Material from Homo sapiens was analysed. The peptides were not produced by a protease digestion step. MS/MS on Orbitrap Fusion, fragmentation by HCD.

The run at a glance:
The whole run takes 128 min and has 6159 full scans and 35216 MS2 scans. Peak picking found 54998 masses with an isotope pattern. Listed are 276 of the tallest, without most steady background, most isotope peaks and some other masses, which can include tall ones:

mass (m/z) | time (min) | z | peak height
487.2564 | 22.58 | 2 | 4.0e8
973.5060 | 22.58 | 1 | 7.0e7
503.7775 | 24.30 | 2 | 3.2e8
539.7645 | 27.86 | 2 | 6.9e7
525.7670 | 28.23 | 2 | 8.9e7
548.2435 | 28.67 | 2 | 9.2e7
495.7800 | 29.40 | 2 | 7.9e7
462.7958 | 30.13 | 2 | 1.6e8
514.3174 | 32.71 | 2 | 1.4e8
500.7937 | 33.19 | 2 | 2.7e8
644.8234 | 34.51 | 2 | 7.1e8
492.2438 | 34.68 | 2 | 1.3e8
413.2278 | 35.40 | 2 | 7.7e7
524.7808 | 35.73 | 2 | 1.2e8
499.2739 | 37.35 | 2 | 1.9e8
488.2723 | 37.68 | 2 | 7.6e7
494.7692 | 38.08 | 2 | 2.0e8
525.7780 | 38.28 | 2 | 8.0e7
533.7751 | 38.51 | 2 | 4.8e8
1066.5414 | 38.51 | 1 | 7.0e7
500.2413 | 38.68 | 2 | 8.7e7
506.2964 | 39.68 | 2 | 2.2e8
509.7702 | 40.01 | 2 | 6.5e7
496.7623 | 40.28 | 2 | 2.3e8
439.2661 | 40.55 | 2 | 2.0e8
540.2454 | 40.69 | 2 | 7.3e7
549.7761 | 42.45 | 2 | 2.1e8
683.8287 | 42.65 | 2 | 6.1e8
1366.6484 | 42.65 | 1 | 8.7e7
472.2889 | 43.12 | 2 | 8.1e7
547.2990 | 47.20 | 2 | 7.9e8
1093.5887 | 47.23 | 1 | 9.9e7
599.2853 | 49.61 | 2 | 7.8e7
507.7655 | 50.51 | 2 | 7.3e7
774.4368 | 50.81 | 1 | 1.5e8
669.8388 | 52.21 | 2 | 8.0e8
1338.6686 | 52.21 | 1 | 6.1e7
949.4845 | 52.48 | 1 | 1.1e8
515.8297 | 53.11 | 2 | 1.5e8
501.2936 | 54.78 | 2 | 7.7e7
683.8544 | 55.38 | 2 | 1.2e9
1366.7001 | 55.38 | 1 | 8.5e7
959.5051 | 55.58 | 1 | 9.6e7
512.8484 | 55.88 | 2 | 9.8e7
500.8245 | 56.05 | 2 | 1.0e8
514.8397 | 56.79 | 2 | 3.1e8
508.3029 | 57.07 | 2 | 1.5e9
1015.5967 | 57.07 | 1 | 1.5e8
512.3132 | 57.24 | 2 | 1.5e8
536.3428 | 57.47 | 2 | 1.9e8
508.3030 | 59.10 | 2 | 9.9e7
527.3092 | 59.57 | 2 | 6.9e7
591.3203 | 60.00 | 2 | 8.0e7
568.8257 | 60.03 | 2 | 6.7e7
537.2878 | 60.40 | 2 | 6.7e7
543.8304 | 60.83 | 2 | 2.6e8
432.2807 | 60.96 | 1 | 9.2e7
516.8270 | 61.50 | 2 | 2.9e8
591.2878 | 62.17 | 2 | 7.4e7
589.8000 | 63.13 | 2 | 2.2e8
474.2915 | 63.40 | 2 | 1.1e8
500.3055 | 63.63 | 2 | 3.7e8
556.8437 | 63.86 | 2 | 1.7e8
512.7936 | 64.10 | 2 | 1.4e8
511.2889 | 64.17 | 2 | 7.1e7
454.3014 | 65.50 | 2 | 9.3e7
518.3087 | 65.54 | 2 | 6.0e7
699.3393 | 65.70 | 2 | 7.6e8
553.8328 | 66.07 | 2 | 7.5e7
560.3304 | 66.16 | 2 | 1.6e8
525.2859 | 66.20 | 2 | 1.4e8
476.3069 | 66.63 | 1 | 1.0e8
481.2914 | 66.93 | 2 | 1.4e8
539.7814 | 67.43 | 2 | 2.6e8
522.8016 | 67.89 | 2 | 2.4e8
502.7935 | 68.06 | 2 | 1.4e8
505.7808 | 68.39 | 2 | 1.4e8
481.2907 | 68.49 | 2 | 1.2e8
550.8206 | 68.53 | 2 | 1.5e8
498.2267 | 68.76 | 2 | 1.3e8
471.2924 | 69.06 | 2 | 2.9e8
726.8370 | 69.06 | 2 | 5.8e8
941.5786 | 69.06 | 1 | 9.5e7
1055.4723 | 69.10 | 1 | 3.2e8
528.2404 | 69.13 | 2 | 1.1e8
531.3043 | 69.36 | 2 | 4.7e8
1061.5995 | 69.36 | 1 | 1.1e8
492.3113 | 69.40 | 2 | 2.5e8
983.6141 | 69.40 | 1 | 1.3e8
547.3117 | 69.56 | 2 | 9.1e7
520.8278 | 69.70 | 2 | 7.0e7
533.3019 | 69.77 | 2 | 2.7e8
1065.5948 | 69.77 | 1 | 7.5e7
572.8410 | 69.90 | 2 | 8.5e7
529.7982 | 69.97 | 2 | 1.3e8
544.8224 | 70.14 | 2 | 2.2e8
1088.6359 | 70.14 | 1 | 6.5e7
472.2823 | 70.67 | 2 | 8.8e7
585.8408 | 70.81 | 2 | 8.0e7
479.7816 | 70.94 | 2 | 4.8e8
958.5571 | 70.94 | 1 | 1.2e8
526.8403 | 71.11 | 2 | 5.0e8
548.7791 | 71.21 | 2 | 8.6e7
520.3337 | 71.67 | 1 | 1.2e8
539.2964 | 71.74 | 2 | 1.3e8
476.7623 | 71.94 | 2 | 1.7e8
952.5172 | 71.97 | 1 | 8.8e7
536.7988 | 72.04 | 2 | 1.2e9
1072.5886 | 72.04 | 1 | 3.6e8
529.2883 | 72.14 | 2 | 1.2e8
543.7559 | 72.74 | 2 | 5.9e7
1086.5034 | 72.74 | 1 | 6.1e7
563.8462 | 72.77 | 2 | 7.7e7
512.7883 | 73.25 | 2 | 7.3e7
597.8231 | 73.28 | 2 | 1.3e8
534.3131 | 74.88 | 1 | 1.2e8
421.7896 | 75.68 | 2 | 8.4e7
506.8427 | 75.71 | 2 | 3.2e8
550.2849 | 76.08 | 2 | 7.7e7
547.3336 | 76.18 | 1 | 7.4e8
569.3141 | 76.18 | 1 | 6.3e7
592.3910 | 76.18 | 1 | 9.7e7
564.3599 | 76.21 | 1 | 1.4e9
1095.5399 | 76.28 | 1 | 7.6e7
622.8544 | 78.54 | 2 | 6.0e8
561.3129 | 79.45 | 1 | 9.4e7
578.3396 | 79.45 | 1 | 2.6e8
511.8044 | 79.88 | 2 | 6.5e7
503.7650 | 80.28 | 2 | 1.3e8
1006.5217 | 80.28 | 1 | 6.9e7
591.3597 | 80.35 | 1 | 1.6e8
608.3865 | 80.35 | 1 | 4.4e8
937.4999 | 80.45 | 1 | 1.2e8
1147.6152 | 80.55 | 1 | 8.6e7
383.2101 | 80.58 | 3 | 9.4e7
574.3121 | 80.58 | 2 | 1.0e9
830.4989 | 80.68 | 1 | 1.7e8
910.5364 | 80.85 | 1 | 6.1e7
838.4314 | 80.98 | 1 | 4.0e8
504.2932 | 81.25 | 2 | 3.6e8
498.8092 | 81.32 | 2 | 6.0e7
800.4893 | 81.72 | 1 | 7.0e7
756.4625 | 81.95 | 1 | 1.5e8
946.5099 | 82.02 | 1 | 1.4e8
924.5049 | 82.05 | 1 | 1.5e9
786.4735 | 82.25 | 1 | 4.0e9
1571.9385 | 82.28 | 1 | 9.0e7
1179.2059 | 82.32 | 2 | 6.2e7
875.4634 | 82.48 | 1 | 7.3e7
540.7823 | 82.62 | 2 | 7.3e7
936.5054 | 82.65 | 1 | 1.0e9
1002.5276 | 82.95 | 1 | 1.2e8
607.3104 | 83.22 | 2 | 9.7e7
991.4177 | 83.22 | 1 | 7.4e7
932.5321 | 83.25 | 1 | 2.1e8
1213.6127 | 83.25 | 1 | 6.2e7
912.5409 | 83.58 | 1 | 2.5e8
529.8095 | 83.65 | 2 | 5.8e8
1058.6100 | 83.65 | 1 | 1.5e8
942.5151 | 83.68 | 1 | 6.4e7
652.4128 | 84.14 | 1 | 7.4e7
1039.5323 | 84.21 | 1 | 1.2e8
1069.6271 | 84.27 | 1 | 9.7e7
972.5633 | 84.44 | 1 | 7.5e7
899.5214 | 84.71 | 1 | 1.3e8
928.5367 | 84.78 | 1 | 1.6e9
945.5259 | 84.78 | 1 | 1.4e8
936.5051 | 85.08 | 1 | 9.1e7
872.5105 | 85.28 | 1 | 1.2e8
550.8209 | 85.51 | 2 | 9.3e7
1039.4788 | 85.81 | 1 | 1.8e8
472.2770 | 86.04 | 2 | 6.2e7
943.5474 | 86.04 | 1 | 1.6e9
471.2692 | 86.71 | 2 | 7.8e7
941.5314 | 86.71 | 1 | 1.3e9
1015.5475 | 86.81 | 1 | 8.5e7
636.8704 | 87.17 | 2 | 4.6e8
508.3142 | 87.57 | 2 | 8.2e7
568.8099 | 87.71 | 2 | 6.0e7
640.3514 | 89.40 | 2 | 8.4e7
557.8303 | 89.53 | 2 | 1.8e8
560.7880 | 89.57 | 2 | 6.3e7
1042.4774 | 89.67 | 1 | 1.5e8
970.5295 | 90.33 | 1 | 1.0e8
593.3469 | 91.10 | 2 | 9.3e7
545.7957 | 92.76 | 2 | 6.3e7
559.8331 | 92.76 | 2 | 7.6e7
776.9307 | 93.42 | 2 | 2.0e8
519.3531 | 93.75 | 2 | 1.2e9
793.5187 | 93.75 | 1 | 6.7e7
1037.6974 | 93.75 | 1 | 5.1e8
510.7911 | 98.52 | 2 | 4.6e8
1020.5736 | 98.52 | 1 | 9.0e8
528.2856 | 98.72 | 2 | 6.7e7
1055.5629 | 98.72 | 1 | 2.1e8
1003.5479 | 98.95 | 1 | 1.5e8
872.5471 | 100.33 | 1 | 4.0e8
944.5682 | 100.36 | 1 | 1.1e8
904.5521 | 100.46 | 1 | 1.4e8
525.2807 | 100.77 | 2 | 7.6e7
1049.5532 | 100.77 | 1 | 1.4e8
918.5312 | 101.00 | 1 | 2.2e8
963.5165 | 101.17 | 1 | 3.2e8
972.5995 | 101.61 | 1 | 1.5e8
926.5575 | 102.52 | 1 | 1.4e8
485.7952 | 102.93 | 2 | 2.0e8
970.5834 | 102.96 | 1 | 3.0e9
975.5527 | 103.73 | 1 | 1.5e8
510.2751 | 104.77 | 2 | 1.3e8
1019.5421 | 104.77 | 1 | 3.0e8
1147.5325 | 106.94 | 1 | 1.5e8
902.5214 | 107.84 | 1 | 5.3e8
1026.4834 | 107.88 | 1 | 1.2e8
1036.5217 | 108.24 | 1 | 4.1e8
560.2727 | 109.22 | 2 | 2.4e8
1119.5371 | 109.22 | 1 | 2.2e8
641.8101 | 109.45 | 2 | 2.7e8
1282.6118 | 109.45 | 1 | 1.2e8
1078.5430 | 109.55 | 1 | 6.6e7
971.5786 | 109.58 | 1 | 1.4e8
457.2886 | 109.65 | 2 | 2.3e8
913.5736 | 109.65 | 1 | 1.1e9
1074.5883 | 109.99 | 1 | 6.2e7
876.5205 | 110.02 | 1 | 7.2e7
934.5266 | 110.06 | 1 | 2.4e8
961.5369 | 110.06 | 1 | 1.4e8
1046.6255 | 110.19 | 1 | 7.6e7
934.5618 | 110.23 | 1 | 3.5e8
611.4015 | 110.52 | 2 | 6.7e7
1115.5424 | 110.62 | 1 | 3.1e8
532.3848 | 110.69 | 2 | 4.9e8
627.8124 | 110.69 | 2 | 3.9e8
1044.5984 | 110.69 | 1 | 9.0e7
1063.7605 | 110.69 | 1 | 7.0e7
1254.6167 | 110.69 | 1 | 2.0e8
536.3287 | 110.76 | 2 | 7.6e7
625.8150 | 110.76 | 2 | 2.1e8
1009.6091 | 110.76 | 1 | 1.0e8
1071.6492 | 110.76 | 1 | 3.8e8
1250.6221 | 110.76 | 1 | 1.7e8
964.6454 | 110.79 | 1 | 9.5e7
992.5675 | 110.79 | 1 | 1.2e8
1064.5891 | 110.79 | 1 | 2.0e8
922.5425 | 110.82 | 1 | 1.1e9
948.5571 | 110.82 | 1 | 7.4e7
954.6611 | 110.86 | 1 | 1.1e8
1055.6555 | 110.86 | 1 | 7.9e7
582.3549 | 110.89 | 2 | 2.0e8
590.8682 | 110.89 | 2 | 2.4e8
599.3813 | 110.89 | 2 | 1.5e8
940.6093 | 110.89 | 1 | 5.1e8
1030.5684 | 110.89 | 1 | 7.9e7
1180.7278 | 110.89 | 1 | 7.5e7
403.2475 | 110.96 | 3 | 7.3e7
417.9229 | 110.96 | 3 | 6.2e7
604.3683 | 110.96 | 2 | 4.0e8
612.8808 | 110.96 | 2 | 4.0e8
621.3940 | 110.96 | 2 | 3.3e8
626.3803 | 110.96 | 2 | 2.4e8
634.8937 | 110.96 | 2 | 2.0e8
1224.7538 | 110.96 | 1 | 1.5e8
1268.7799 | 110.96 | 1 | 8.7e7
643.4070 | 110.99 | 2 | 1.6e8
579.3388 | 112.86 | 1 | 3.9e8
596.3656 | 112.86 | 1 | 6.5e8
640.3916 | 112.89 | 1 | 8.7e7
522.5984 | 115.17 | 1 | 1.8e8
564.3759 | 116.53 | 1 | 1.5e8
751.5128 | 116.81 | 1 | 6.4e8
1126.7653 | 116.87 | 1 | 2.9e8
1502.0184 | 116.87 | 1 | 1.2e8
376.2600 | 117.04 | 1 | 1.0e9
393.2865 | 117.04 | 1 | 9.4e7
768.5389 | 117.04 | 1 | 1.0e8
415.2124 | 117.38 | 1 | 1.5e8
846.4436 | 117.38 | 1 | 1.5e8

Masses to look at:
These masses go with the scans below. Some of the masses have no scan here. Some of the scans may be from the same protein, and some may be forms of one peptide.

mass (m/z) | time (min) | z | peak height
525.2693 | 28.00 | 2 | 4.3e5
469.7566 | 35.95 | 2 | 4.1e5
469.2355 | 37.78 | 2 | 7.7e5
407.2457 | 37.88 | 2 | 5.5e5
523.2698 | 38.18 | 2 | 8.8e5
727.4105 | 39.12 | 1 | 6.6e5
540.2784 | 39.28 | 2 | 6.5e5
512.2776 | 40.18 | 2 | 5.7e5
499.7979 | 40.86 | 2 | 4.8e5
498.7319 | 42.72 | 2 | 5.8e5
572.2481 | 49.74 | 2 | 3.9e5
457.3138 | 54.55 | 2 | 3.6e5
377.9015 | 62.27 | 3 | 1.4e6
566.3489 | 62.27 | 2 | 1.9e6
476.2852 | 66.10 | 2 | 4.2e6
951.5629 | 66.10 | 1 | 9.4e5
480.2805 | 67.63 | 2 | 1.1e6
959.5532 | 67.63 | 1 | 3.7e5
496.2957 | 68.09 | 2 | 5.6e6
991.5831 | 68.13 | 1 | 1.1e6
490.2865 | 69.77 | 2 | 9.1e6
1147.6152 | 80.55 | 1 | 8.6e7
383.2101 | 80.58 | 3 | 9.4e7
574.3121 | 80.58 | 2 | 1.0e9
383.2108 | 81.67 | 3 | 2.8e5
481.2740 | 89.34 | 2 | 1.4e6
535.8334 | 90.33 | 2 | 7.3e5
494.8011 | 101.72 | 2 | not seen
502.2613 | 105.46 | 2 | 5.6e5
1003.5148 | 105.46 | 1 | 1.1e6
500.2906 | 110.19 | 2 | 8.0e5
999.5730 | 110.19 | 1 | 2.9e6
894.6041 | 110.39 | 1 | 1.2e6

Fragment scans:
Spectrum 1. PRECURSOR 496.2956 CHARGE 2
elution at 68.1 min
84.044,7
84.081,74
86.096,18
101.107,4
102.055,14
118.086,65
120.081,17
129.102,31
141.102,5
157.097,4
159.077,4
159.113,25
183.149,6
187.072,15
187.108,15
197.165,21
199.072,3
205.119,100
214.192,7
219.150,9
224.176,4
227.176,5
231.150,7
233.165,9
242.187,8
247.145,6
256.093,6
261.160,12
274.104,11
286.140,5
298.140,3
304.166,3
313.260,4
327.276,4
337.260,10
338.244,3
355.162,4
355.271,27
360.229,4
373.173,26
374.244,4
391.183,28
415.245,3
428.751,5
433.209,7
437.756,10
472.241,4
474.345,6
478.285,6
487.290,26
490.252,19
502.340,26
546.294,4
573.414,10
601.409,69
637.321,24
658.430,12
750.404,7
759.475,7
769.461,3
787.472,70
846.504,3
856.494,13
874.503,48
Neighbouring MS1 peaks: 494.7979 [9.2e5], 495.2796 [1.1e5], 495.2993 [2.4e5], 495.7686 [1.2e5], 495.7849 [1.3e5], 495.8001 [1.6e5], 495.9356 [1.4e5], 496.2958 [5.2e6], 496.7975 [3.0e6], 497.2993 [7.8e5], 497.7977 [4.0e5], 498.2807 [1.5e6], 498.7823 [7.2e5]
ID: KILFVGESV, near certain, 99%
From: Gamma-tubulin complex component 4 (TUBGCP4, Q9UGJ1)
Peak identities: 84.044 imm E-H2O, 84.081 imm K-NH3, 86.096 imm L/I, 101.107 a1, 102.055 imm E, 118.086 y1, 120.081 imm F, 129.102 int VG-CO, 157.097 int VG, 159.077 int GE-CO, 187.072 int GE, 187.108 y2-H2O, 205.119 y2, 214.192 a2, 219.150 int FV-CO, 224.176 b2-H2O, 227.176 int IL, 233.165 int LF-CO, 242.187 b2, 247.145 int FV, 256.093 int GES-H2O, 261.160 int LF, 274.104 int GES, 286.140 int VGE, 304.166 int FVG, 327.276 a3, 337.260 b3-H2O, 338.244 b3-NH3, 355.271 b3, 360.229 int LFV, 373.173 y4-H2O, 374.244 int ILF, 391.183 y4, 428.751 b8-H2O^2+, 433.209 int FVGE, 437.756 b8^2+, 472.241 y5-H2O, 474.345 a4, 487.290 parent-H2O^2+, 490.252 y5, 502.340 b4, 573.414 a5, 601.409 b5, 637.321 y6, 658.430 b6, 750.404 y7, 759.475 a7, 769.461 b7-H2O, 787.472 b7, 846.504 a8, 856.494 b8-H2O, 874.503 b8

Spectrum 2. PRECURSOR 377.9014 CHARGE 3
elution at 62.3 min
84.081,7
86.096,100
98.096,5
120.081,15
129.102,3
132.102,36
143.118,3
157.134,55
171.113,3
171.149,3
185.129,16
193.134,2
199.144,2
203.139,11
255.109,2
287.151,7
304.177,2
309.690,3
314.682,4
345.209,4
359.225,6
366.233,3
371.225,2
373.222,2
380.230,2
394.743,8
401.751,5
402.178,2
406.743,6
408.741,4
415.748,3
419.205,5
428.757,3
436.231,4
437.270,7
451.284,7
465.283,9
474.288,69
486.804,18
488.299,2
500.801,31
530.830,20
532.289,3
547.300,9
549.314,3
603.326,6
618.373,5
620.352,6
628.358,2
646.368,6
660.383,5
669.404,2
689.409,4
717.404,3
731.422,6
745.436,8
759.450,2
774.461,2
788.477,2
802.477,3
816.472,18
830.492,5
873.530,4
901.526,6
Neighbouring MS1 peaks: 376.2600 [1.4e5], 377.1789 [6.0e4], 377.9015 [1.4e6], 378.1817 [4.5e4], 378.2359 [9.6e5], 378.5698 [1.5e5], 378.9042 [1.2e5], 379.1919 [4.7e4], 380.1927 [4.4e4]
ID: ALFRDKVVAL, near certain, 99%
From: ADP-ribosylation factor GTPase-activating protein 1 (ARFGAP1, Q8N6T3)
Peak identities: 84.081 imm K-NH3, 86.096 imm L/I, 120.081 imm F, 132.102 y1, 143.118 int VA-CO, 157.134 a2, 171.113 int VA, 171.149 int VV-CO, 185.129 b2, 199.144 int VV, 203.139 y2, 304.177 int FR, 406.743 b7-H2O^2+, 415.748 b7^2+, 419.205 int FRD, 465.283 b8^2+, 474.288 y8^2+, 488.299 b4, 500.801 b9^2+, 530.830 y9^2+, 532.289 int LFRD, 547.300 int FRDK, 603.326 b5, 731.422 b6, 830.492 b7

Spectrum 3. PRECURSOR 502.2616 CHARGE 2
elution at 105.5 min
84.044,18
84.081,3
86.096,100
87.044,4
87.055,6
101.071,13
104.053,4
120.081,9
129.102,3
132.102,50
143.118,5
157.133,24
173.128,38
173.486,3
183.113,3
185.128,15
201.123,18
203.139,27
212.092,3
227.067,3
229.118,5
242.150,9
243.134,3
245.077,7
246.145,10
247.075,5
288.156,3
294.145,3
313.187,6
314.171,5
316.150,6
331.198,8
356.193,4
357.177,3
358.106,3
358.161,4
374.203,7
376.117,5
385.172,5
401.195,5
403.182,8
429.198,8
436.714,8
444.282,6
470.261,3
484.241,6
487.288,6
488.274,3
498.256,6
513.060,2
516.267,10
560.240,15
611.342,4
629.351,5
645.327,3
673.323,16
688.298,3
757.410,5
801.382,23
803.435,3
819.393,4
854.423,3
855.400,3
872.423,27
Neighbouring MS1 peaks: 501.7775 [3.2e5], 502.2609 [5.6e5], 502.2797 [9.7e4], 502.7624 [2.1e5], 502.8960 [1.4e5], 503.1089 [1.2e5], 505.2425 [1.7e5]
ID: ALEDMLQAL, near certain, 99%
From: Vesicle transport protein USE1 (USE1, Q9NZ43)
Peak identities: 84.044 imm E-H2O, 86.096 imm L/I, 101.071 imm Q, 104.053 imm M, 132.102 y1, 157.133 a2, 185.128 b2, 203.139 y2, 227.067 int ED-H2O, 242.150 int LQ, 243.134 int LE, 245.077 int ED, 247.075 int DM, 313.187 y3-H2O, 314.171 b3, 331.198 y3, 358.106 int EDM-H2O, 358.161 int LED, 376.117 int EDM, 429.198 b4, 444.282 y4, 560.240 b5, 645.327 a6, 673.323 b6, 801.382 b7, 819.393 y7, 855.400 b8-NH3, 872.423 b8

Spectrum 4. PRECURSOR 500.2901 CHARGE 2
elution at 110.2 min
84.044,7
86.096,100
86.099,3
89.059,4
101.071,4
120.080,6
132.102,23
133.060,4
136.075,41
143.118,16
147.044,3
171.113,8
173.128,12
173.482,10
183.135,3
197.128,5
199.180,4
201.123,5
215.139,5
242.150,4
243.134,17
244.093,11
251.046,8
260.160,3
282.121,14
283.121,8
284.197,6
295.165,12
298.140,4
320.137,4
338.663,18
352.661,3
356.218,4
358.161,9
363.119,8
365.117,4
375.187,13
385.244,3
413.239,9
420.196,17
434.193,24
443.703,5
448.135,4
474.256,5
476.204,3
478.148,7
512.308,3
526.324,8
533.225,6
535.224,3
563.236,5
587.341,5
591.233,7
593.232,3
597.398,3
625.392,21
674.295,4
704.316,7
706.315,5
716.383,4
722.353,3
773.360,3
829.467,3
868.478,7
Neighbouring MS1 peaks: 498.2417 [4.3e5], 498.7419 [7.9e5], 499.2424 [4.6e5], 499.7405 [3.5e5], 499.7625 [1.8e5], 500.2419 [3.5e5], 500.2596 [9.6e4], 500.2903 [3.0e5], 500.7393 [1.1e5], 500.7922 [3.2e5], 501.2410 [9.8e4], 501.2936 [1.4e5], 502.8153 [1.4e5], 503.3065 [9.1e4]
ID: GLIELVDQL, near certain, 99%
From: Intraflagellar transport protein 20 homolog (IFT20, Q8IY31)
Peak identities: 84.044 imm E-H2O, 86.096 imm L/I, 101.071 imm Q, 132.102 y1, 143.118 a2, 171.113 b2, 242.150 y2-H2O, 243.134 y2-NH3, 244.093 int DQ, 260.160 y2, 284.197 b3, 356.218 int LIE, 358.161 y3-NH3, 375.187 y3, 385.244 a4, 413.239 b4, 474.256 y4, 526.324 b5, 587.341 y5, 597.398 a6, 625.392 b6, 716.383 y6, 829.467 y7, 868.478 b8

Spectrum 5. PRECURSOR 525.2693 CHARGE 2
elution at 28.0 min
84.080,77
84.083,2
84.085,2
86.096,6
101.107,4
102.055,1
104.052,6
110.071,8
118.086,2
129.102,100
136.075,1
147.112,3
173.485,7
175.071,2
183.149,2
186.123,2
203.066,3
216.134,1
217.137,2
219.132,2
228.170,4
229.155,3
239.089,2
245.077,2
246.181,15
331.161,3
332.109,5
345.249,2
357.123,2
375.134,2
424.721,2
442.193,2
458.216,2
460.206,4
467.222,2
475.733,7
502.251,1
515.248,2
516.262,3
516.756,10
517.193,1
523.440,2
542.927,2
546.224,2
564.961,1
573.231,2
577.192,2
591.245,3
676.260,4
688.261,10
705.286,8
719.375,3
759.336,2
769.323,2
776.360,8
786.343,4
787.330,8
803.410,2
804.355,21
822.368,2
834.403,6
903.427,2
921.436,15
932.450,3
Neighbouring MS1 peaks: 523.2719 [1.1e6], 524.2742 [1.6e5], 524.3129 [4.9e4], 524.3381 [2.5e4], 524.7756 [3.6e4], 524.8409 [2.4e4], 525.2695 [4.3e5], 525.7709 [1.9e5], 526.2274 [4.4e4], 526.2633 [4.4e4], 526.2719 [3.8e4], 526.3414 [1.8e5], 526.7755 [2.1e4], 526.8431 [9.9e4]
ID: KSDEMNVKV, near certain, 99%
From: Myosin light polypeptide 6 (MYL6, P60660)
Peak identities: 84.080 imm K-NH3, 101.107 a1, 102.055 imm E, 104.052 imm M, 118.086 y1, 216.134 b2, 228.170 y2-H2O, 229.155 y2-NH3, 246.181 y2, 331.161 b3, 332.109 int SDE, 345.249 y3, 357.123 int EMN-H2O, 375.134 int EMN, 442.193 b4-H2O, 458.216 b8-NH3^2+, 460.206 b4, 516.262 parent-H2O^2+, 516.756 parent-NH3^2+, 573.231 b5-H2O, 591.245 b5, 688.261 b6-NH3, 705.286 b6, 719.375 y6, 776.360 a7, 786.343 b7-H2O, 787.330 b7-NH3, 804.355 b7, 834.403 y7, 903.427 y8-H2O, 921.436 y8, 932.450 b8

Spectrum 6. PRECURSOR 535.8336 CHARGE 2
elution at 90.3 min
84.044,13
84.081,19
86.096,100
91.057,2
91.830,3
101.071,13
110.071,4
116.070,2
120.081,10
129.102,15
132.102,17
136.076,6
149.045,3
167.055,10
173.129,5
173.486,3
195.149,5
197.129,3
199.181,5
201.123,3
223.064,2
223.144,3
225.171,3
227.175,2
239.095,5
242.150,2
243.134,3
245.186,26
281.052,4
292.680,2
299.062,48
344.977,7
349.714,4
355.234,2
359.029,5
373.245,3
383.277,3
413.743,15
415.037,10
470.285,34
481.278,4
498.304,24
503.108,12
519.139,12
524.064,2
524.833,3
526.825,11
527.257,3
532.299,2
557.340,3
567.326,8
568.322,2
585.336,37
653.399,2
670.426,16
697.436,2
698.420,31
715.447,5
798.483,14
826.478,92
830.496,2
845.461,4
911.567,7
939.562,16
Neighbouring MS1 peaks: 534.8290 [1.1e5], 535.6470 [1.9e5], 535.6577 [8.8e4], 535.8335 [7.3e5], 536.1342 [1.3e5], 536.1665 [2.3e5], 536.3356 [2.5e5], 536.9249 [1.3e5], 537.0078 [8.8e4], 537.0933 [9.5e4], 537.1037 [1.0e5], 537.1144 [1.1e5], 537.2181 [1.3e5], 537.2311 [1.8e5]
ID: RLLDSIQLL, very likely, 95%
From: Zinc finger protein ZFPM2 (ZFPM2, Q8WW38)
Peak identities: 84.044 imm Q-NH3, 86.096 imm L/I, 101.071 imm Q, 132.102 y1, 173.129 int SI-CO, 201.123 int SI, 227.175 y2-H2O, 242.150 int IQ, 245.186 y2, 349.714 b6^2+, 355.234 y3-H2O, 373.245 y3, 383.277 b3, 413.743 b7^2+, 470.285 b8^2+, 481.278 b4-NH3, 498.304 b4, 526.825 parent-H2O^2+, 557.340 a5, 567.326 b5-H2O, 585.336 b5, 670.426 a6, 698.420 b6, 798.483 a7, 826.478 b7, 911.567 a8, 939.562 b8

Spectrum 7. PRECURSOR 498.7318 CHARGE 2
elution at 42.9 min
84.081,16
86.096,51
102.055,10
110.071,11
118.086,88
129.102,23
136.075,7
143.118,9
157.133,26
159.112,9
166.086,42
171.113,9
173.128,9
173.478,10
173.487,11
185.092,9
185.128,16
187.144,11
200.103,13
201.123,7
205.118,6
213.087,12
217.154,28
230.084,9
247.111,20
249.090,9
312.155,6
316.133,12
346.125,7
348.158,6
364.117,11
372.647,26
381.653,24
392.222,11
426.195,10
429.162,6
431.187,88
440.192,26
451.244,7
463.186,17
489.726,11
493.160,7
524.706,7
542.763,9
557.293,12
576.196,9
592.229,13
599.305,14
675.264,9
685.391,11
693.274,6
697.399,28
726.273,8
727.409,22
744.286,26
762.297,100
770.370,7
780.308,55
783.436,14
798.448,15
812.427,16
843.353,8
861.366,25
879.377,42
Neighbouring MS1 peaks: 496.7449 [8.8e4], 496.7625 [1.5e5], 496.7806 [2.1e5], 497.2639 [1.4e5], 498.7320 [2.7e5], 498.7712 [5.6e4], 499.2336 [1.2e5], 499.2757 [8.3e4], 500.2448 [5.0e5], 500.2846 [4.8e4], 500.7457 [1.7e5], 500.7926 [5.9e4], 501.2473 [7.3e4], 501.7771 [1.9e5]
ID: VM[Oxidation]TDETSVV, near certain, 99%
From: Pleckstrin homology domain-containing family B member 2 (PLEKHB2, Q96CS7)
Peak identities: 102.055 imm E, 118.086 y1, 217.154 y2, 247.111 b2, 346.125 int TDE, 348.158 b3, 364.117 int M[Oxidation]TD, 463.186 b4, 489.726 parent-H2O^2+, 493.160 int M[Oxidation]TDE, 592.229 b5, 675.264 b6-H2O, 693.274 b6, 762.297 b7-H2O, 780.308 b7, 861.366 b8-H2O, 879.377 b8

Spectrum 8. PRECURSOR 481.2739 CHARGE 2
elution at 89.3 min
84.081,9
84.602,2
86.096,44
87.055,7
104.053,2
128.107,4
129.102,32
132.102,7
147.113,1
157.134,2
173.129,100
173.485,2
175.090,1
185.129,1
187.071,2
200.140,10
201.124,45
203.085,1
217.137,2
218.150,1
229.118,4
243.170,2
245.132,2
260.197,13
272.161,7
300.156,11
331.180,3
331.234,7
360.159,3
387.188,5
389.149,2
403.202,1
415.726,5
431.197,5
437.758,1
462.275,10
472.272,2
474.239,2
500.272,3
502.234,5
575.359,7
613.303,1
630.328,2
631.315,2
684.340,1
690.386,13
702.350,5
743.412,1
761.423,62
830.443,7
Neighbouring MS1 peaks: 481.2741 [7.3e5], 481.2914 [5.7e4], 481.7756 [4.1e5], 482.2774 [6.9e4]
ID: unknown

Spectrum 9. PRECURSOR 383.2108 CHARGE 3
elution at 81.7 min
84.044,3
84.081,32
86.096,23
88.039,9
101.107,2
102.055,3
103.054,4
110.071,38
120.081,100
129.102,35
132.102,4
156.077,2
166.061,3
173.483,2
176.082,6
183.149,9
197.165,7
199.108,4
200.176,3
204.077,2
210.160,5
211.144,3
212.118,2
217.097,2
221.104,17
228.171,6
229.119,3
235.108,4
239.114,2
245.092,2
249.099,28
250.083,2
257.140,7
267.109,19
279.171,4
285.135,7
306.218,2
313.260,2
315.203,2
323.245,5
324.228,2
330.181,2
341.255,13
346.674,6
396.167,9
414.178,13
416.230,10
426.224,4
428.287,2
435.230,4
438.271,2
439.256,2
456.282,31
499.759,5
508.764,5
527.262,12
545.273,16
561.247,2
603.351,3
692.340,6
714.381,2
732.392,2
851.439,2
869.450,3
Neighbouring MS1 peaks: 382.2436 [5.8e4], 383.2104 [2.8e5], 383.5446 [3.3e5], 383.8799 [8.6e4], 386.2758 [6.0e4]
ID: KVLDFEHFL, near certain, 99%
From: Myosin light polypeptide 6 (MYL6, P60660)
Peak identities: 84.044 imm E-H2O, 84.081 imm K-NH3, 86.096 imm L/I, 88.039 imm D, 101.107 a1, 102.055 imm E, 110.071 imm H, 120.081 imm F, 132.102 y1, 200.176 a2, 210.160 b2-H2O, 211.144 b2-NH3, 228.171 b2, 229.119 int LD, 239.114 int EH-CO, 249.099 int EH-H2O, 257.140 int HF-CO, 267.109 int EH, 279.171 y2, 285.135 int HF, 313.260 a3, 323.245 b3-H2O, 324.228 b3-NH3, 341.255 b3, 346.674 y5^2+, 396.167 int FEH-H2O, 414.178 int FEH, 416.230 y3, 426.224 b7-H2O^2+, 428.287 a4, 435.230 b7^2+, 438.271 b4-H2O, 439.256 b4-NH3, 456.282 b4, 499.759 b8-H2O^2+, 508.764 b8^2+, 527.262 y4-H2O, 545.273 y4, 561.247 int FEHF, 603.351 b5, 692.340 y5, 714.381 b6-H2O, 732.392 b6, 851.439 b7-H2O, 869.450 b7

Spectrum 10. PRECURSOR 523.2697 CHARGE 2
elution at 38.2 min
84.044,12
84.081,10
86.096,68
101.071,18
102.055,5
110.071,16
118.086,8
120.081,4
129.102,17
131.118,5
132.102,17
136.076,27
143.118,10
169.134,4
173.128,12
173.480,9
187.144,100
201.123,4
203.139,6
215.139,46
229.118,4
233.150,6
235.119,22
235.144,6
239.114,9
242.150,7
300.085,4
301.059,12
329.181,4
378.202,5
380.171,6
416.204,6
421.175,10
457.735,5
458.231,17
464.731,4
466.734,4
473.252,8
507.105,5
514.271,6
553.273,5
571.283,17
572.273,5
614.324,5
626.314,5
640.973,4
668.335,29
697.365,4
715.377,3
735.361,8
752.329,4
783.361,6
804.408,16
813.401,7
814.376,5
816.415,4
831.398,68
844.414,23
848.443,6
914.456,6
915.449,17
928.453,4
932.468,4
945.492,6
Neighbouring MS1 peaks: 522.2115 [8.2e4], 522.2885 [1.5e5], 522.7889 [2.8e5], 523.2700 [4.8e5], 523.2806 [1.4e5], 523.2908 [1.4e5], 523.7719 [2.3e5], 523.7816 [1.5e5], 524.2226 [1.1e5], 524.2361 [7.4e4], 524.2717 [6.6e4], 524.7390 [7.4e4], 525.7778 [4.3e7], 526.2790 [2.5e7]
ID: TLYPHTSQV, near certain, 99%
From: Versican core protein (VCAN, P13611)
Peak identities: 84.044 imm Q-NH3, 86.096 imm L/I, 101.071 imm Q, 110.071 imm H, 118.086 y1, 136.076 imm Y, 187.144 a2, 215.139 b2, 229.118 y2-NH3, 235.119 int PH, 239.114 int HT, 378.202 b3, 416.204 y7^2+, 464.731 b8^2+, 553.273 y5-H2O, 571.283 y5, 668.335 y6, 814.376 y7-NH3, 831.398 y7, 928.453 b8
Probably co-isolated: RLSQETEAL (2+), giving 132.102 y1, 203.139 y2, 614.324 b5, 715.377 b6, 844.414 b7, 915.449 b8

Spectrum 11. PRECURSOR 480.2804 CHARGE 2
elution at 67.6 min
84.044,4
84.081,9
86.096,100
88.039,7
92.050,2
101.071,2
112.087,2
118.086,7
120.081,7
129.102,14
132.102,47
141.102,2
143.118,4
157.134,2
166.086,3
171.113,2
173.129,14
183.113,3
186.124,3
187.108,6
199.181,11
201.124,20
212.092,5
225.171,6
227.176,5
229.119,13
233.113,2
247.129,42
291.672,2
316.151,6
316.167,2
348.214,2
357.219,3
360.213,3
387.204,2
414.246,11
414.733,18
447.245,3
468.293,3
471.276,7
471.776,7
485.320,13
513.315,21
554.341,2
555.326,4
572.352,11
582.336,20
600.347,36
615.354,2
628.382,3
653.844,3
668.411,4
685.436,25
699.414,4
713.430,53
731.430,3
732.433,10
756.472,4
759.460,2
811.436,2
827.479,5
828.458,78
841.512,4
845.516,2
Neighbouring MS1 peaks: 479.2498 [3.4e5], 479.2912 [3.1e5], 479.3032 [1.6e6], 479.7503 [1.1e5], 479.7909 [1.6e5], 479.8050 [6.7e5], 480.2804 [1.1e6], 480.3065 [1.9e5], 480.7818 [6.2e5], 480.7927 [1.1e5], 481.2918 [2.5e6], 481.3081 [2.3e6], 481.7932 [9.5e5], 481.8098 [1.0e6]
ID: RLGSVSLDL, near certain, 98%
From: eEF1A lysine and N-terminal methyltransferase (METTL13, Q8N6R0)
Peak identities: 86.096 imm L/I, 88.039 imm D, 112.087 imm R-NH3, 132.102 y1, 143.118 int LG-CO, 171.113 int LG, 173.129 int SL-CO, 183.113 int SL-H2O, 187.108 int SV, 201.124 int SL, 229.119 y2-H2O, 247.129 y2, 291.672 b6-H2O^2+, 316.151 int SLD, 348.214 b7-H2O^2+, 357.219 b7^2+, 360.213 y3, 414.246 b4, 414.733 b8^2+, 447.245 y4, 471.276 parent-H2O^2+, 471.776 parent-H2O^2+ M+1, 485.320 a5, 513.315 b5, 572.352 a6, 582.336 b6-H2O, 600.347 b6, 685.436 a7, 713.430 b7, 811.436 b8-NH3, 828.458 b8

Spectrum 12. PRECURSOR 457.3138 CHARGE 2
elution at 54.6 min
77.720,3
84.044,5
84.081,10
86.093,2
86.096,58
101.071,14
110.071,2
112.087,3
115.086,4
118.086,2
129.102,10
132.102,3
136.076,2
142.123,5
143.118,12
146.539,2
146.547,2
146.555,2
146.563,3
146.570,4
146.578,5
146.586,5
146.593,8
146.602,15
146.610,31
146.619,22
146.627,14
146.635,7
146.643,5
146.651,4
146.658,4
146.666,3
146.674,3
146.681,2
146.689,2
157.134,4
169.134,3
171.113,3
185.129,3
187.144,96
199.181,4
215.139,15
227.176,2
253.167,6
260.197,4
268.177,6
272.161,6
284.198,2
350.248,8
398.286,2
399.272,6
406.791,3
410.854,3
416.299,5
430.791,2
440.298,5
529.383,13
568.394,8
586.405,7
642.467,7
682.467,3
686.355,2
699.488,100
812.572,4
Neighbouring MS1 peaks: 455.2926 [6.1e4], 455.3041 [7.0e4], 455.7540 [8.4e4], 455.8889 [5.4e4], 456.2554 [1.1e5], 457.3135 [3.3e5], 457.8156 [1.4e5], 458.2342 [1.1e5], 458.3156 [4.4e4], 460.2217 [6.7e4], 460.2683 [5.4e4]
ID: TLGLIRKL, near certain, 99%
From: Exosome complex component RRP40 (EXOSC3, Q9NQT5)
Peak identities: 84.081 imm K-NH3, 86.096 imm L/I, 112.087 imm R-NH3, 132.102 y1, 143.118 int LG-CO, 171.113 int LG, 187.144 a2, 199.181 int LI-CO, 215.139 b2, 227.176 int LI, 260.197 y2, 272.161 b3, 284.198 int LGL, 350.248 y6^2+, 398.286 y3-H2O, 399.272 y3-NH3, 406.791 y7^2+, 416.299 y3, 440.298 int GLIR, 529.383 y4, 642.467 y5, 682.467 y6-NH3, 699.488 y6, 812.572 y7

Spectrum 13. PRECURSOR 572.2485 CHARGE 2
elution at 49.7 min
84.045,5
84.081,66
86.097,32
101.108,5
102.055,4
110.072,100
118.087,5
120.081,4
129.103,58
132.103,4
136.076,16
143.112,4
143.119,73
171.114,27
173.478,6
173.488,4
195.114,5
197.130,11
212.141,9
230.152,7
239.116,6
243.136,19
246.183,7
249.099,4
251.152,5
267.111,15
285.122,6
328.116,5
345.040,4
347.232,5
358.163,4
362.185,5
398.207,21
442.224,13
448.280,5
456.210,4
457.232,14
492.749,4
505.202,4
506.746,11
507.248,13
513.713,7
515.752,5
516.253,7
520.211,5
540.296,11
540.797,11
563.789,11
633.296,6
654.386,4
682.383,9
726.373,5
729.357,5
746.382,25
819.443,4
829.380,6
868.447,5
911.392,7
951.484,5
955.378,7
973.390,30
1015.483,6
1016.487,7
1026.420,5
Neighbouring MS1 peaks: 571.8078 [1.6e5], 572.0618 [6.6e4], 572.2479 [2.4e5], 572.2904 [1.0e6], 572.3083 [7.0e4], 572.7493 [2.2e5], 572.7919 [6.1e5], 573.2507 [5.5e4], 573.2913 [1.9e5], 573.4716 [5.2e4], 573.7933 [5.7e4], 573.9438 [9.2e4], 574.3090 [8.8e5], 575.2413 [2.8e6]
ID: no reliable match

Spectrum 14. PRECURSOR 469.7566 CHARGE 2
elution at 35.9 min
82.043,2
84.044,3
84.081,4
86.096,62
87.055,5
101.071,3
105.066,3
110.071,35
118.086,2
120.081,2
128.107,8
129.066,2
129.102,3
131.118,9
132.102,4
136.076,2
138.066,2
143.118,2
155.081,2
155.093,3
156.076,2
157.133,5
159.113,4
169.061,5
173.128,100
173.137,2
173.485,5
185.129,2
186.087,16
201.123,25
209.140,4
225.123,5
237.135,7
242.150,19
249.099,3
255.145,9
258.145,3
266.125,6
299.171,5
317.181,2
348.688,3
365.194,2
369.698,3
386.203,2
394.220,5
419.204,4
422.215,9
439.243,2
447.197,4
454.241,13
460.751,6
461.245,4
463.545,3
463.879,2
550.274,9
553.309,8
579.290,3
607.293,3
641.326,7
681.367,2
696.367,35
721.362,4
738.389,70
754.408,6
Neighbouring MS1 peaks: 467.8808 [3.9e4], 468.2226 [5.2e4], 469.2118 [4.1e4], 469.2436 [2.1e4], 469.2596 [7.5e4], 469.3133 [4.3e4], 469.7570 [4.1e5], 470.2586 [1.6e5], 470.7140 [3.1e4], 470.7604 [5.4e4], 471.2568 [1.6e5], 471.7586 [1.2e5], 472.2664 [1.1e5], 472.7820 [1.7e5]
ID: SIGQVHQGL, near certain, 99%
From: Atypical kinase COQ8B, mitochondrial (COQ8B, Q96D53)
Peak identities: 84.044 imm Q-NH3, 86.096 imm L/I, 101.071 imm Q, 110.071 imm H, 132.102 y1, 173.128 a2, 186.087 int GQ, 201.123 b2, 209.140 int VH-CO, 237.135 int VH, 258.145 b3, 266.125 int HQ, 299.171 y3-H2O, 317.181 y3, 365.194 int QVH, 369.698 y7^2+, 386.203 b4, 422.215 int GQVH, 454.241 y4, 460.751 parent-H2O^2+, 461.245 parent-NH3^2+, 553.309 y5, 681.367 y6, 721.362 y7-NH3, 738.389 y7

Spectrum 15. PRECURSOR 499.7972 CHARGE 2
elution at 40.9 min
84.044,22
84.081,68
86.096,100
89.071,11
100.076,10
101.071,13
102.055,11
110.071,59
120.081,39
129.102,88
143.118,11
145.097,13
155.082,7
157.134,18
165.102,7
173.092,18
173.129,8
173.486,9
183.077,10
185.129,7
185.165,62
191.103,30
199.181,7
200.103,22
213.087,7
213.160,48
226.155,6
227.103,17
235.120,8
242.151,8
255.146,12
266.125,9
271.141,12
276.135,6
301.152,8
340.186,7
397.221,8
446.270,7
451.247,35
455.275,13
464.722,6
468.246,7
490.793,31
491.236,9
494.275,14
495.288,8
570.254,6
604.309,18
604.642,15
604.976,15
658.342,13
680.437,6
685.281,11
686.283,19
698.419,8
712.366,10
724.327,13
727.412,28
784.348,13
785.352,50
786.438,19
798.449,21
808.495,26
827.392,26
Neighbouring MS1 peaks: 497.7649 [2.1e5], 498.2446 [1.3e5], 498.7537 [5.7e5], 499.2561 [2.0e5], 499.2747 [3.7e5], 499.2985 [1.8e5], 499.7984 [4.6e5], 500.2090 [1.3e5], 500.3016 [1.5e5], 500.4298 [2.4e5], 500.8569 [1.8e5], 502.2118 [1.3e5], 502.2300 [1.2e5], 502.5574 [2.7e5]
ID: VLKPELQTA, near certain, 99%
From: Serine/threonine-protein kinase LATS1 (LATS1, O95835)
Peak identities: 84.044 imm E-H2O, 84.081 imm K-NH3, 86.096 imm L/I, 101.071 imm Q, 102.055 imm E, 173.092 y2-H2O, 185.165 a2, 191.103 y2, 213.160 b2, 301.152 y3-H2O, 340.186 int PEL, 446.270 b8-H2O^2+, 455.275 b8^2+, 468.246 int PELQ, 490.793 parent-H2O^2+, 658.342 y6, 680.437 b6, 786.438 y7, 808.495 b7

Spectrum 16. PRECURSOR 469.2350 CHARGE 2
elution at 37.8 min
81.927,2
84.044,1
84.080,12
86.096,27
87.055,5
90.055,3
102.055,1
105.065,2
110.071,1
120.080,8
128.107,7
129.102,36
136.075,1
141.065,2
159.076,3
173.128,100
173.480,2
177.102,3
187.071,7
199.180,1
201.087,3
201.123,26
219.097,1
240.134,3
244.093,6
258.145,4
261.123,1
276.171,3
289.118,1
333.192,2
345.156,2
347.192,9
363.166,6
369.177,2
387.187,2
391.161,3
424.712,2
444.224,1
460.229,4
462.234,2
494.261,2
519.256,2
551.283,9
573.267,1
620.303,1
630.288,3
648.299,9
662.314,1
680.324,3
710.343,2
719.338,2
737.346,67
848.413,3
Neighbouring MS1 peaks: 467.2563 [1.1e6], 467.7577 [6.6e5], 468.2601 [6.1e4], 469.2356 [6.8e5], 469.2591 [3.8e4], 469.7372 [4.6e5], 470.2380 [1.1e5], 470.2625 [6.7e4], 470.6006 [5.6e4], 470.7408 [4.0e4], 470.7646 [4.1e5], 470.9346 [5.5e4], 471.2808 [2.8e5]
ID: SIGEGFKEA, near certain, 99%
From: Son of sevenless homolog 1 (SOS1, Q07889)
Peak identities: 84.044 imm E-H2O, 84.080 imm K-NH3, 86.096 imm L/I, 90.055 y1, 102.055 imm E, 120.080 imm F, 159.076 int GE-CO, 173.128 a2, 187.071 int GE, 201.087 y2-H2O, 201.123 b2, 219.097 y2, 240.134 b3-H2O, 244.093 int GEG, 258.145 b3, 276.171 int FK, 333.192 int GFK, 347.192 y3, 369.177 y7^2+, 387.187 b4, 391.161 int GEGF, 424.712 b8^2+, 460.229 parent-H2O^2+, 462.234 int EGFK, 494.261 y4, 551.283 y5, 573.267 b6-H2O, 662.314 y6-H2O, 680.324 y6, 719.338 y7-H2O, 737.346 y7, 848.413 b8

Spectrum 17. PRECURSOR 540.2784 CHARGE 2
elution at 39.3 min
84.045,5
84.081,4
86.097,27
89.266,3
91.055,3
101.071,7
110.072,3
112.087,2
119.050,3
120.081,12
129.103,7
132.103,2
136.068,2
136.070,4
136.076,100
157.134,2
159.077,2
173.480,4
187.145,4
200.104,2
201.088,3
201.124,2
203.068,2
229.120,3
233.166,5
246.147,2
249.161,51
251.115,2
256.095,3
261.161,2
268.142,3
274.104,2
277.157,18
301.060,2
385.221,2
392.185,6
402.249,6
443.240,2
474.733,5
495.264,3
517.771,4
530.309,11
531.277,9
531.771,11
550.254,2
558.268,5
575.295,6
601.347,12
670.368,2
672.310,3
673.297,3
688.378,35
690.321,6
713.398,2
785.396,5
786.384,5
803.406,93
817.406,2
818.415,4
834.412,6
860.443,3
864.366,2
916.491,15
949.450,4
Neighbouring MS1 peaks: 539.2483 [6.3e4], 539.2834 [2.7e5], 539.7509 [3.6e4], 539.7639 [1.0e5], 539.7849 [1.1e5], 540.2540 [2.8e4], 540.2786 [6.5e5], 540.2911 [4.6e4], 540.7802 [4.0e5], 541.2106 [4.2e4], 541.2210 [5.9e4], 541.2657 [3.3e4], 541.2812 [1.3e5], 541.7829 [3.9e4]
ID: YLDSAQRNL, near certain, 99%
From: Zinc finger protein 529 (ZNF529, Q6P280)
Peak identities: 84.045 imm Q-NH3, 86.097 imm L/I, 101.071 imm Q, 112.087 imm R-NH3, 132.103 y1, 136.076 imm Y, 159.077 int SA, 200.104 int AQ, 203.068 int DS, 229.120 y2-NH3, 246.147 y2, 249.161 a2, 256.095 int DSA-H2O, 274.104 int DSA, 277.157 b2, 385.221 y3-NH3, 392.185 b3, 402.249 y3, 443.240 int SAQR, 474.733 b8^2+, 530.309 y4, 531.277 parent-H2O^2+, 531.771 parent-NH3^2+, 550.254 b5, 601.347 y5, 670.368 y6-H2O, 688.378 y6, 785.396 y7-H2O, 786.384 y7-NH3, 803.406 y7, 834.412 b7, 916.491 y8

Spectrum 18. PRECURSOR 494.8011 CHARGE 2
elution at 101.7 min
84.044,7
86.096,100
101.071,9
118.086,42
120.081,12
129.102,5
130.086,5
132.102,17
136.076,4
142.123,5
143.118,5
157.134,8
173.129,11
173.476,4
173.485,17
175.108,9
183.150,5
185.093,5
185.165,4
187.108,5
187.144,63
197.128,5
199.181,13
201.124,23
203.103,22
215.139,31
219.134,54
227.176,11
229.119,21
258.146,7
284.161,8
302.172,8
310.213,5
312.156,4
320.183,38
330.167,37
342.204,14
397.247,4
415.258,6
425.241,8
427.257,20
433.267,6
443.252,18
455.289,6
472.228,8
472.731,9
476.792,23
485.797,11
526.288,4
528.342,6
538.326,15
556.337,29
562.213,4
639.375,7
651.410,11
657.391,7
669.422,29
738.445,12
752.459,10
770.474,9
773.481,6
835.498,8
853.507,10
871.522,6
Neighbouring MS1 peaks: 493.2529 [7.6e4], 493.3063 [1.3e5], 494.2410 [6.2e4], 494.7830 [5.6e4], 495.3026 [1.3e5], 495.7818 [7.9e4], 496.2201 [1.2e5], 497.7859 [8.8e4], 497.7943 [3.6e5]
ID: TLDILITTV, near certain, 99%
From: Leucine-rich repeat and fibronectin type-III domain-containing protein 5 (LRFN5, Q96NI6)
Peak identities: 86.096 imm L/I, 118.086 y1, 175.108 int TT-CO, 185.093 int TT-H2O, 187.144 a2, 197.128 b2-H2O, 199.181 int IL-CO, 201.124 y2-H2O, 203.103 int TT, 215.139 b2, 219.134 y2, 227.176 int IL, 229.119 int LD, 302.172 a3, 312.156 b3-H2O, 320.183 y3, 330.167 b3, 342.204 int LDI, 415.258 y4-H2O, 425.241 b4-H2O, 433.267 y4, 443.252 b4, 455.289 int LDIL, 485.797 parent-H2O^2+, 528.342 y5-H2O, 538.326 b5-H2O, 556.337 b5, 651.410 b6-H2O, 669.422 b6, 752.459 b7-H2O, 770.474 b7, 853.507 b8-H2O, 871.522 b8

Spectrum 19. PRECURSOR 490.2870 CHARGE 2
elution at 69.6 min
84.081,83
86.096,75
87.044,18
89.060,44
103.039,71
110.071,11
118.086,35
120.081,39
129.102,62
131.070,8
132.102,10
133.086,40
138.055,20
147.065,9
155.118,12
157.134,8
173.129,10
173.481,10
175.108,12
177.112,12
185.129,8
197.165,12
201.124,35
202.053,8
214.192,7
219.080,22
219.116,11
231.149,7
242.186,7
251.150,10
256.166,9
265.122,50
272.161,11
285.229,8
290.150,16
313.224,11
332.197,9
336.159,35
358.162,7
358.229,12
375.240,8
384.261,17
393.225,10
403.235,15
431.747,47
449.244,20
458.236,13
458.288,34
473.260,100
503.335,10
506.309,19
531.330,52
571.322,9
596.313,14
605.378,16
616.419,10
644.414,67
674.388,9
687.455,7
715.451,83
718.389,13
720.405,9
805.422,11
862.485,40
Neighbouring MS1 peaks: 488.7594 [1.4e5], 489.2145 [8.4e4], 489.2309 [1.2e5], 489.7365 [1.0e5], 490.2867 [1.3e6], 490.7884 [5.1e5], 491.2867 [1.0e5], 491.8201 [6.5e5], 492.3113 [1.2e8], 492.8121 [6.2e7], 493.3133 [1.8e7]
ID: KIAAFIAM[Oxidation]V, near certain, 99%
From: Hippocampus abundant transcript-like protein 1 (MFSD14B, Q5SR56)
Peak identities: 84.081 imm K-NH3, 86.096 imm L/I, 118.086 y1, 120.081 imm F, 157.134 int IA-CO, 185.129 int IA, 201.124 y2-CH4SO, 214.192 a2, 219.080 int AM[Oxidation], 242.186 b2, 256.166 int IAA, 265.122 y2, 272.161 y3-CH4SO, 285.229 a3, 290.150 int AAF, 313.224 b3, 332.197 int AFI, 336.159 y3, 358.229 b7^2+, 384.261 b4, 403.235 int IAAF, 431.747 b8^2+, 449.244 y4, 458.288 parent-CH4SO^2+, 503.335 a5, 531.330 b5, 596.313 y5, 616.419 a6, 644.414 b6, 674.388 y7-CH4SO, 687.455 a7, 715.451 b7, 862.485 b8

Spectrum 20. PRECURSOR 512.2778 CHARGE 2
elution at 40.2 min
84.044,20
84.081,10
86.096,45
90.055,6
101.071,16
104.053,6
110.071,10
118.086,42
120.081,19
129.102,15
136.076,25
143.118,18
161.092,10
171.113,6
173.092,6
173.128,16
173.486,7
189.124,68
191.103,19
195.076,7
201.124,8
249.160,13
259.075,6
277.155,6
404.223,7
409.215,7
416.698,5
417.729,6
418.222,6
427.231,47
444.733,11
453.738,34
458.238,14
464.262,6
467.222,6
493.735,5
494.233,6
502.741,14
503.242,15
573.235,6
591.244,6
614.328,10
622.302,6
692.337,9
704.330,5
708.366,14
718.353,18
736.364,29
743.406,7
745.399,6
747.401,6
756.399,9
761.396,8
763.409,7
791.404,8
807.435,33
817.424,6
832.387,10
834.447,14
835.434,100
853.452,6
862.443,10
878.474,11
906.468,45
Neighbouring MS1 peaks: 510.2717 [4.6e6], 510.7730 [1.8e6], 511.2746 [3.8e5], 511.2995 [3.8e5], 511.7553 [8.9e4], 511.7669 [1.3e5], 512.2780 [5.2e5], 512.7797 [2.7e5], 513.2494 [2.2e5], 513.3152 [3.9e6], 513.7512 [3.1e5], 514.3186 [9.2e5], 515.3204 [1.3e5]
ID: YIRDSTVAV, near certain, 99%
From: Ras-related protein Rab-6A (RAB6A, P20340) (or a close relative)
Peak identities: 86.096 imm L/I, 118.086 y1, 136.076 imm Y, 171.113 y2-H2O, 173.128 int TV-CO, 189.124 y2, 201.124 int TV, 249.160 a2, 277.155 b2, 409.215 b7-H2O^2+, 418.222 b7^2+, 444.733 b8-H2O^2+, 453.738 b8^2+, 708.366 a6, 718.353 b6-H2O, 736.364 b6, 747.401 y7, 807.435 a7, 817.424 b7-H2O, 835.434 b7, 878.474 a8, 906.468 b8

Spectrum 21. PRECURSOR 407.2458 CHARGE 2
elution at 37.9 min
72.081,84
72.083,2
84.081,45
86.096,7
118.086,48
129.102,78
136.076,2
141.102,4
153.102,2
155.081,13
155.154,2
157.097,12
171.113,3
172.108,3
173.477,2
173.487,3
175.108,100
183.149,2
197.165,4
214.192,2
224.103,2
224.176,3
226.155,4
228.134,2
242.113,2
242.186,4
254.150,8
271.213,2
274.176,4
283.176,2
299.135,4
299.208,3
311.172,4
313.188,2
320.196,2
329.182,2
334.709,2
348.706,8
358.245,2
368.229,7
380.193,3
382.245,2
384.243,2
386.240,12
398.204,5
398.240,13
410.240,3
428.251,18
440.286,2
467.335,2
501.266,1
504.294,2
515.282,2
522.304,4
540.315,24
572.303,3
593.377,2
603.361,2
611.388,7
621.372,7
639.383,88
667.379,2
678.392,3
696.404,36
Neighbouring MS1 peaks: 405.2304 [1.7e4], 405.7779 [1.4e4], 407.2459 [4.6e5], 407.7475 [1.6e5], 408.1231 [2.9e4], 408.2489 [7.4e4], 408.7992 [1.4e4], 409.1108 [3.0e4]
ID: AVGVGVGVGV, very likely, 90%
From: Cytoplasmic polyadenylation element-binding protein 3 (CPEB3, Q8NE35)
Peak identities: 72.081 imm V, 118.086 y1, 153.102 b2-H2O, 157.097 y2-H2O, 171.113 b2, 175.108 y2, 228.134 b3, 274.176 y3, 313.188 y4-H2O, 398.240 parent-H2O^2+, 522.304 b7-H2O, 540.315 b7, 611.388 a8, 621.372 b8-H2O, 639.383 b8, 678.392 b9-H2O, 696.404 b9

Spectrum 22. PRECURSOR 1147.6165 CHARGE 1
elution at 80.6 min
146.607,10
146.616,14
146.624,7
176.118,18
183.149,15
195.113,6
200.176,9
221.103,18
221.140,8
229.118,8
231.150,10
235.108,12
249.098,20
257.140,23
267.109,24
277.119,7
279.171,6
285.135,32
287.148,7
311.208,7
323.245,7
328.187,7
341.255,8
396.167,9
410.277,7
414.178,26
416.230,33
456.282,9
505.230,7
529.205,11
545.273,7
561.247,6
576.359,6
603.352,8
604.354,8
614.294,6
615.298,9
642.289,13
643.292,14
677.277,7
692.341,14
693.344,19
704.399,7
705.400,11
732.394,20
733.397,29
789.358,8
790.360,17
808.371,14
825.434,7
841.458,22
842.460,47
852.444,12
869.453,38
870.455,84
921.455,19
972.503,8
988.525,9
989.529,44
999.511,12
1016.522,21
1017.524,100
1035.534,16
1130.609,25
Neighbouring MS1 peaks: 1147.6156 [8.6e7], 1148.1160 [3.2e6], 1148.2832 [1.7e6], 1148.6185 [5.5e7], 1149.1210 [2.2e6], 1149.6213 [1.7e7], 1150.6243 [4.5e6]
Same neutral mass as scan 9, at another charge. The peaks in common include scan 9's b4, b5, b6, b7, y2, y3, y4 and y5.
ID: KVLDFEHFL, near certain, 98%
From: Myosin light polypeptide 6 (MYL6, P60660)
Peak identities: 200.176 a2, 279.171 y2, 328.187 int VLD, 341.255 b3, 396.167 int FEH-H2O, 414.178 int FEH, 416.230 y3, 456.282 b4, 505.230 int LDFE, 529.205 int DFEH, 545.273 y4, 561.247 int FEHF, 603.352 b5, 692.341 y5, 704.399 a6, 732.394 b6, 789.358 y6-H2O, 841.458 a7, 869.453 b7, 988.525 a8, 1016.522 b8

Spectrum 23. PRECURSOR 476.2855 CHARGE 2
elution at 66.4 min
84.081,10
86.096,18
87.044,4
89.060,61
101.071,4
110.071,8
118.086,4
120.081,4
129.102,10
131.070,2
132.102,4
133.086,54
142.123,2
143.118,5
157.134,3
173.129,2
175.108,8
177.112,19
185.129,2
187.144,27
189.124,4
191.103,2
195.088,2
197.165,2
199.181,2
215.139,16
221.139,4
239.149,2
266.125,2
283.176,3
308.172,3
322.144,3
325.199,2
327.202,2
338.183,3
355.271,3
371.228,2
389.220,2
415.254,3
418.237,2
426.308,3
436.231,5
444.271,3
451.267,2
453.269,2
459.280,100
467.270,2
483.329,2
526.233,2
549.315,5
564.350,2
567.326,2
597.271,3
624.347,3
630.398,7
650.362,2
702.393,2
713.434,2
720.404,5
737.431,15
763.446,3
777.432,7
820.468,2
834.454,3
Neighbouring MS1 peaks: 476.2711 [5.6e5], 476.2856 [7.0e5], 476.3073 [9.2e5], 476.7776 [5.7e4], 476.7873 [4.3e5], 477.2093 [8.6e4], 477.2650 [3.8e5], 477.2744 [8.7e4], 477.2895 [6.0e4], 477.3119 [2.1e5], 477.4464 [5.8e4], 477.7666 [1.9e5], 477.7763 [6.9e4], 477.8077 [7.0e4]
ID: TILGHQIGL, near certain, 99%
From: Transmembrane protein 248 (TMEM248, Q9NWD8)
Peak identities: 86.096 imm L/I, 101.071 imm Q, 110.071 imm H, 132.102 y1, 187.144 a2, 189.124 y2, 215.139 b2, 308.172 int LGH, 436.231 int LGHQ, 567.326 y5, 624.347 y6, 650.362 b6, 720.404 y7-NH3, 737.431 y7, 763.446 b7, 820.468 b8
Probably co-isolated: KLLAGFM[Oxidation]GV (2+), giving 118.086 y1, 175.108 y2, 322.144 y3, 355.271 b3, 426.308 b4, 483.329 b5, 526.233 y5, 597.271 y6, 630.398 b6, 777.432 b7, 834.454 b8

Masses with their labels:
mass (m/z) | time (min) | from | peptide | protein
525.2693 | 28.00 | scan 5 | KSDEMNVKV | MYL6
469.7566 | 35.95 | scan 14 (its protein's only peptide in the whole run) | SIGQVHQGL | COQ8B (rests on one peptide)
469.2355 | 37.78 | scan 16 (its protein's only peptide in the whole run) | SIGEGFKEA | SOS1 (rests on one peptide)
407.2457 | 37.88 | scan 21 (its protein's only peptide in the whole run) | AVGVGVGVGV | CPEB3 (rests on one peptide)
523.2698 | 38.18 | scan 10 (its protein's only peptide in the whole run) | TLYPHTSQV | VCAN (rests on one peptide)
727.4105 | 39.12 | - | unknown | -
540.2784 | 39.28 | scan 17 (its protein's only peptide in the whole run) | YLDSAQRNL | ZNF529 (rests on one peptide)
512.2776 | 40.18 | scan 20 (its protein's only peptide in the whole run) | YIRDSTVAV | RAB6A (or a close relative) (rests on one peptide)
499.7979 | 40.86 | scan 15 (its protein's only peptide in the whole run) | VLKPELQTA | LATS1 (rests on one peptide)
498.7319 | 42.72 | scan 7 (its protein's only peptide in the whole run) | VM[Oxidation]TDETSVV | PLEKHB2 (rests on one peptide)
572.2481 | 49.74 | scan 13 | unknown | -
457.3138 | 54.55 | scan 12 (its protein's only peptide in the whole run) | TLGLIRKL | EXOSC3 (rests on one peptide)
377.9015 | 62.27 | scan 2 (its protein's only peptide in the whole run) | ALFRDKVVAL | ARFGAP1 (rests on one peptide)
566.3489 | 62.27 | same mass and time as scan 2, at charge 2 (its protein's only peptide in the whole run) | ALFRDKVVAL | ARFGAP1 (rests on one peptide)
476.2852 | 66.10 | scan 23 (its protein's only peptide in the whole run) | TILGHQIGL | TMEM248 (rests on one peptide)
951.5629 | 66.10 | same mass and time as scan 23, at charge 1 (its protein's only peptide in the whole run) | TILGHQIGL | TMEM248 (rests on one peptide)
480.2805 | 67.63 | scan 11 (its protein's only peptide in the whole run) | RLGSVSLDL | METTL13 (rests on one peptide)
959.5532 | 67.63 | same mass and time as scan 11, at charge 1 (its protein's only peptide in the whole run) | RLGSVSLDL | METTL13 (rests on one peptide)
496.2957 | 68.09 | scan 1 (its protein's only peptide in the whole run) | KILFVGESV | TUBGCP4 (rests on one peptide)
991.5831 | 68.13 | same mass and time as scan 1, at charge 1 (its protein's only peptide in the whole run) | KILFVGESV | TUBGCP4 (rests on one peptide)
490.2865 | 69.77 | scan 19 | KIAAFIAM[Oxidation]V | MFSD14B
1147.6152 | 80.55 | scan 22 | KVLDFEHFL | MYL6
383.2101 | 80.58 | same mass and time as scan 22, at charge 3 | KVLDFEHFL | MYL6
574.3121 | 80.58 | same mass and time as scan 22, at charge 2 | KVLDFEHFL | MYL6
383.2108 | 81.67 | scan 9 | KVLDFEHFL | MYL6
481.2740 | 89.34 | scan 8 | unknown | -
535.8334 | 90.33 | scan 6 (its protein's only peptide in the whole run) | RLLDSIQLL | ZFPM2 (rests on one peptide)
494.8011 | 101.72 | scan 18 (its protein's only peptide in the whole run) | TLDILITTV | LRFN5 (rests on one peptide)
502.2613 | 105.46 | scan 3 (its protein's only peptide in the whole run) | ALEDMLQAL | USE1 (rests on one peptide)
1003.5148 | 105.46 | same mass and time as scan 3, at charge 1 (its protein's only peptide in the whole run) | ALEDMLQAL | USE1 (rests on one peptide)
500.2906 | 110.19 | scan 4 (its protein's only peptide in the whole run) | GLIELVDQL | IFT20 (rests on one peptide)
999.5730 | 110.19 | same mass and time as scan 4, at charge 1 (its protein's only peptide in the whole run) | GLIELVDQL | IFT20 (rests on one peptide)
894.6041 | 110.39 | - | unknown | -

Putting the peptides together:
- Scans 5, 9 and 22: 2 peptides of Myosin light polypeptide 6 (MYL6, P60660). These scans cover residues 56-71 of its 151 residues.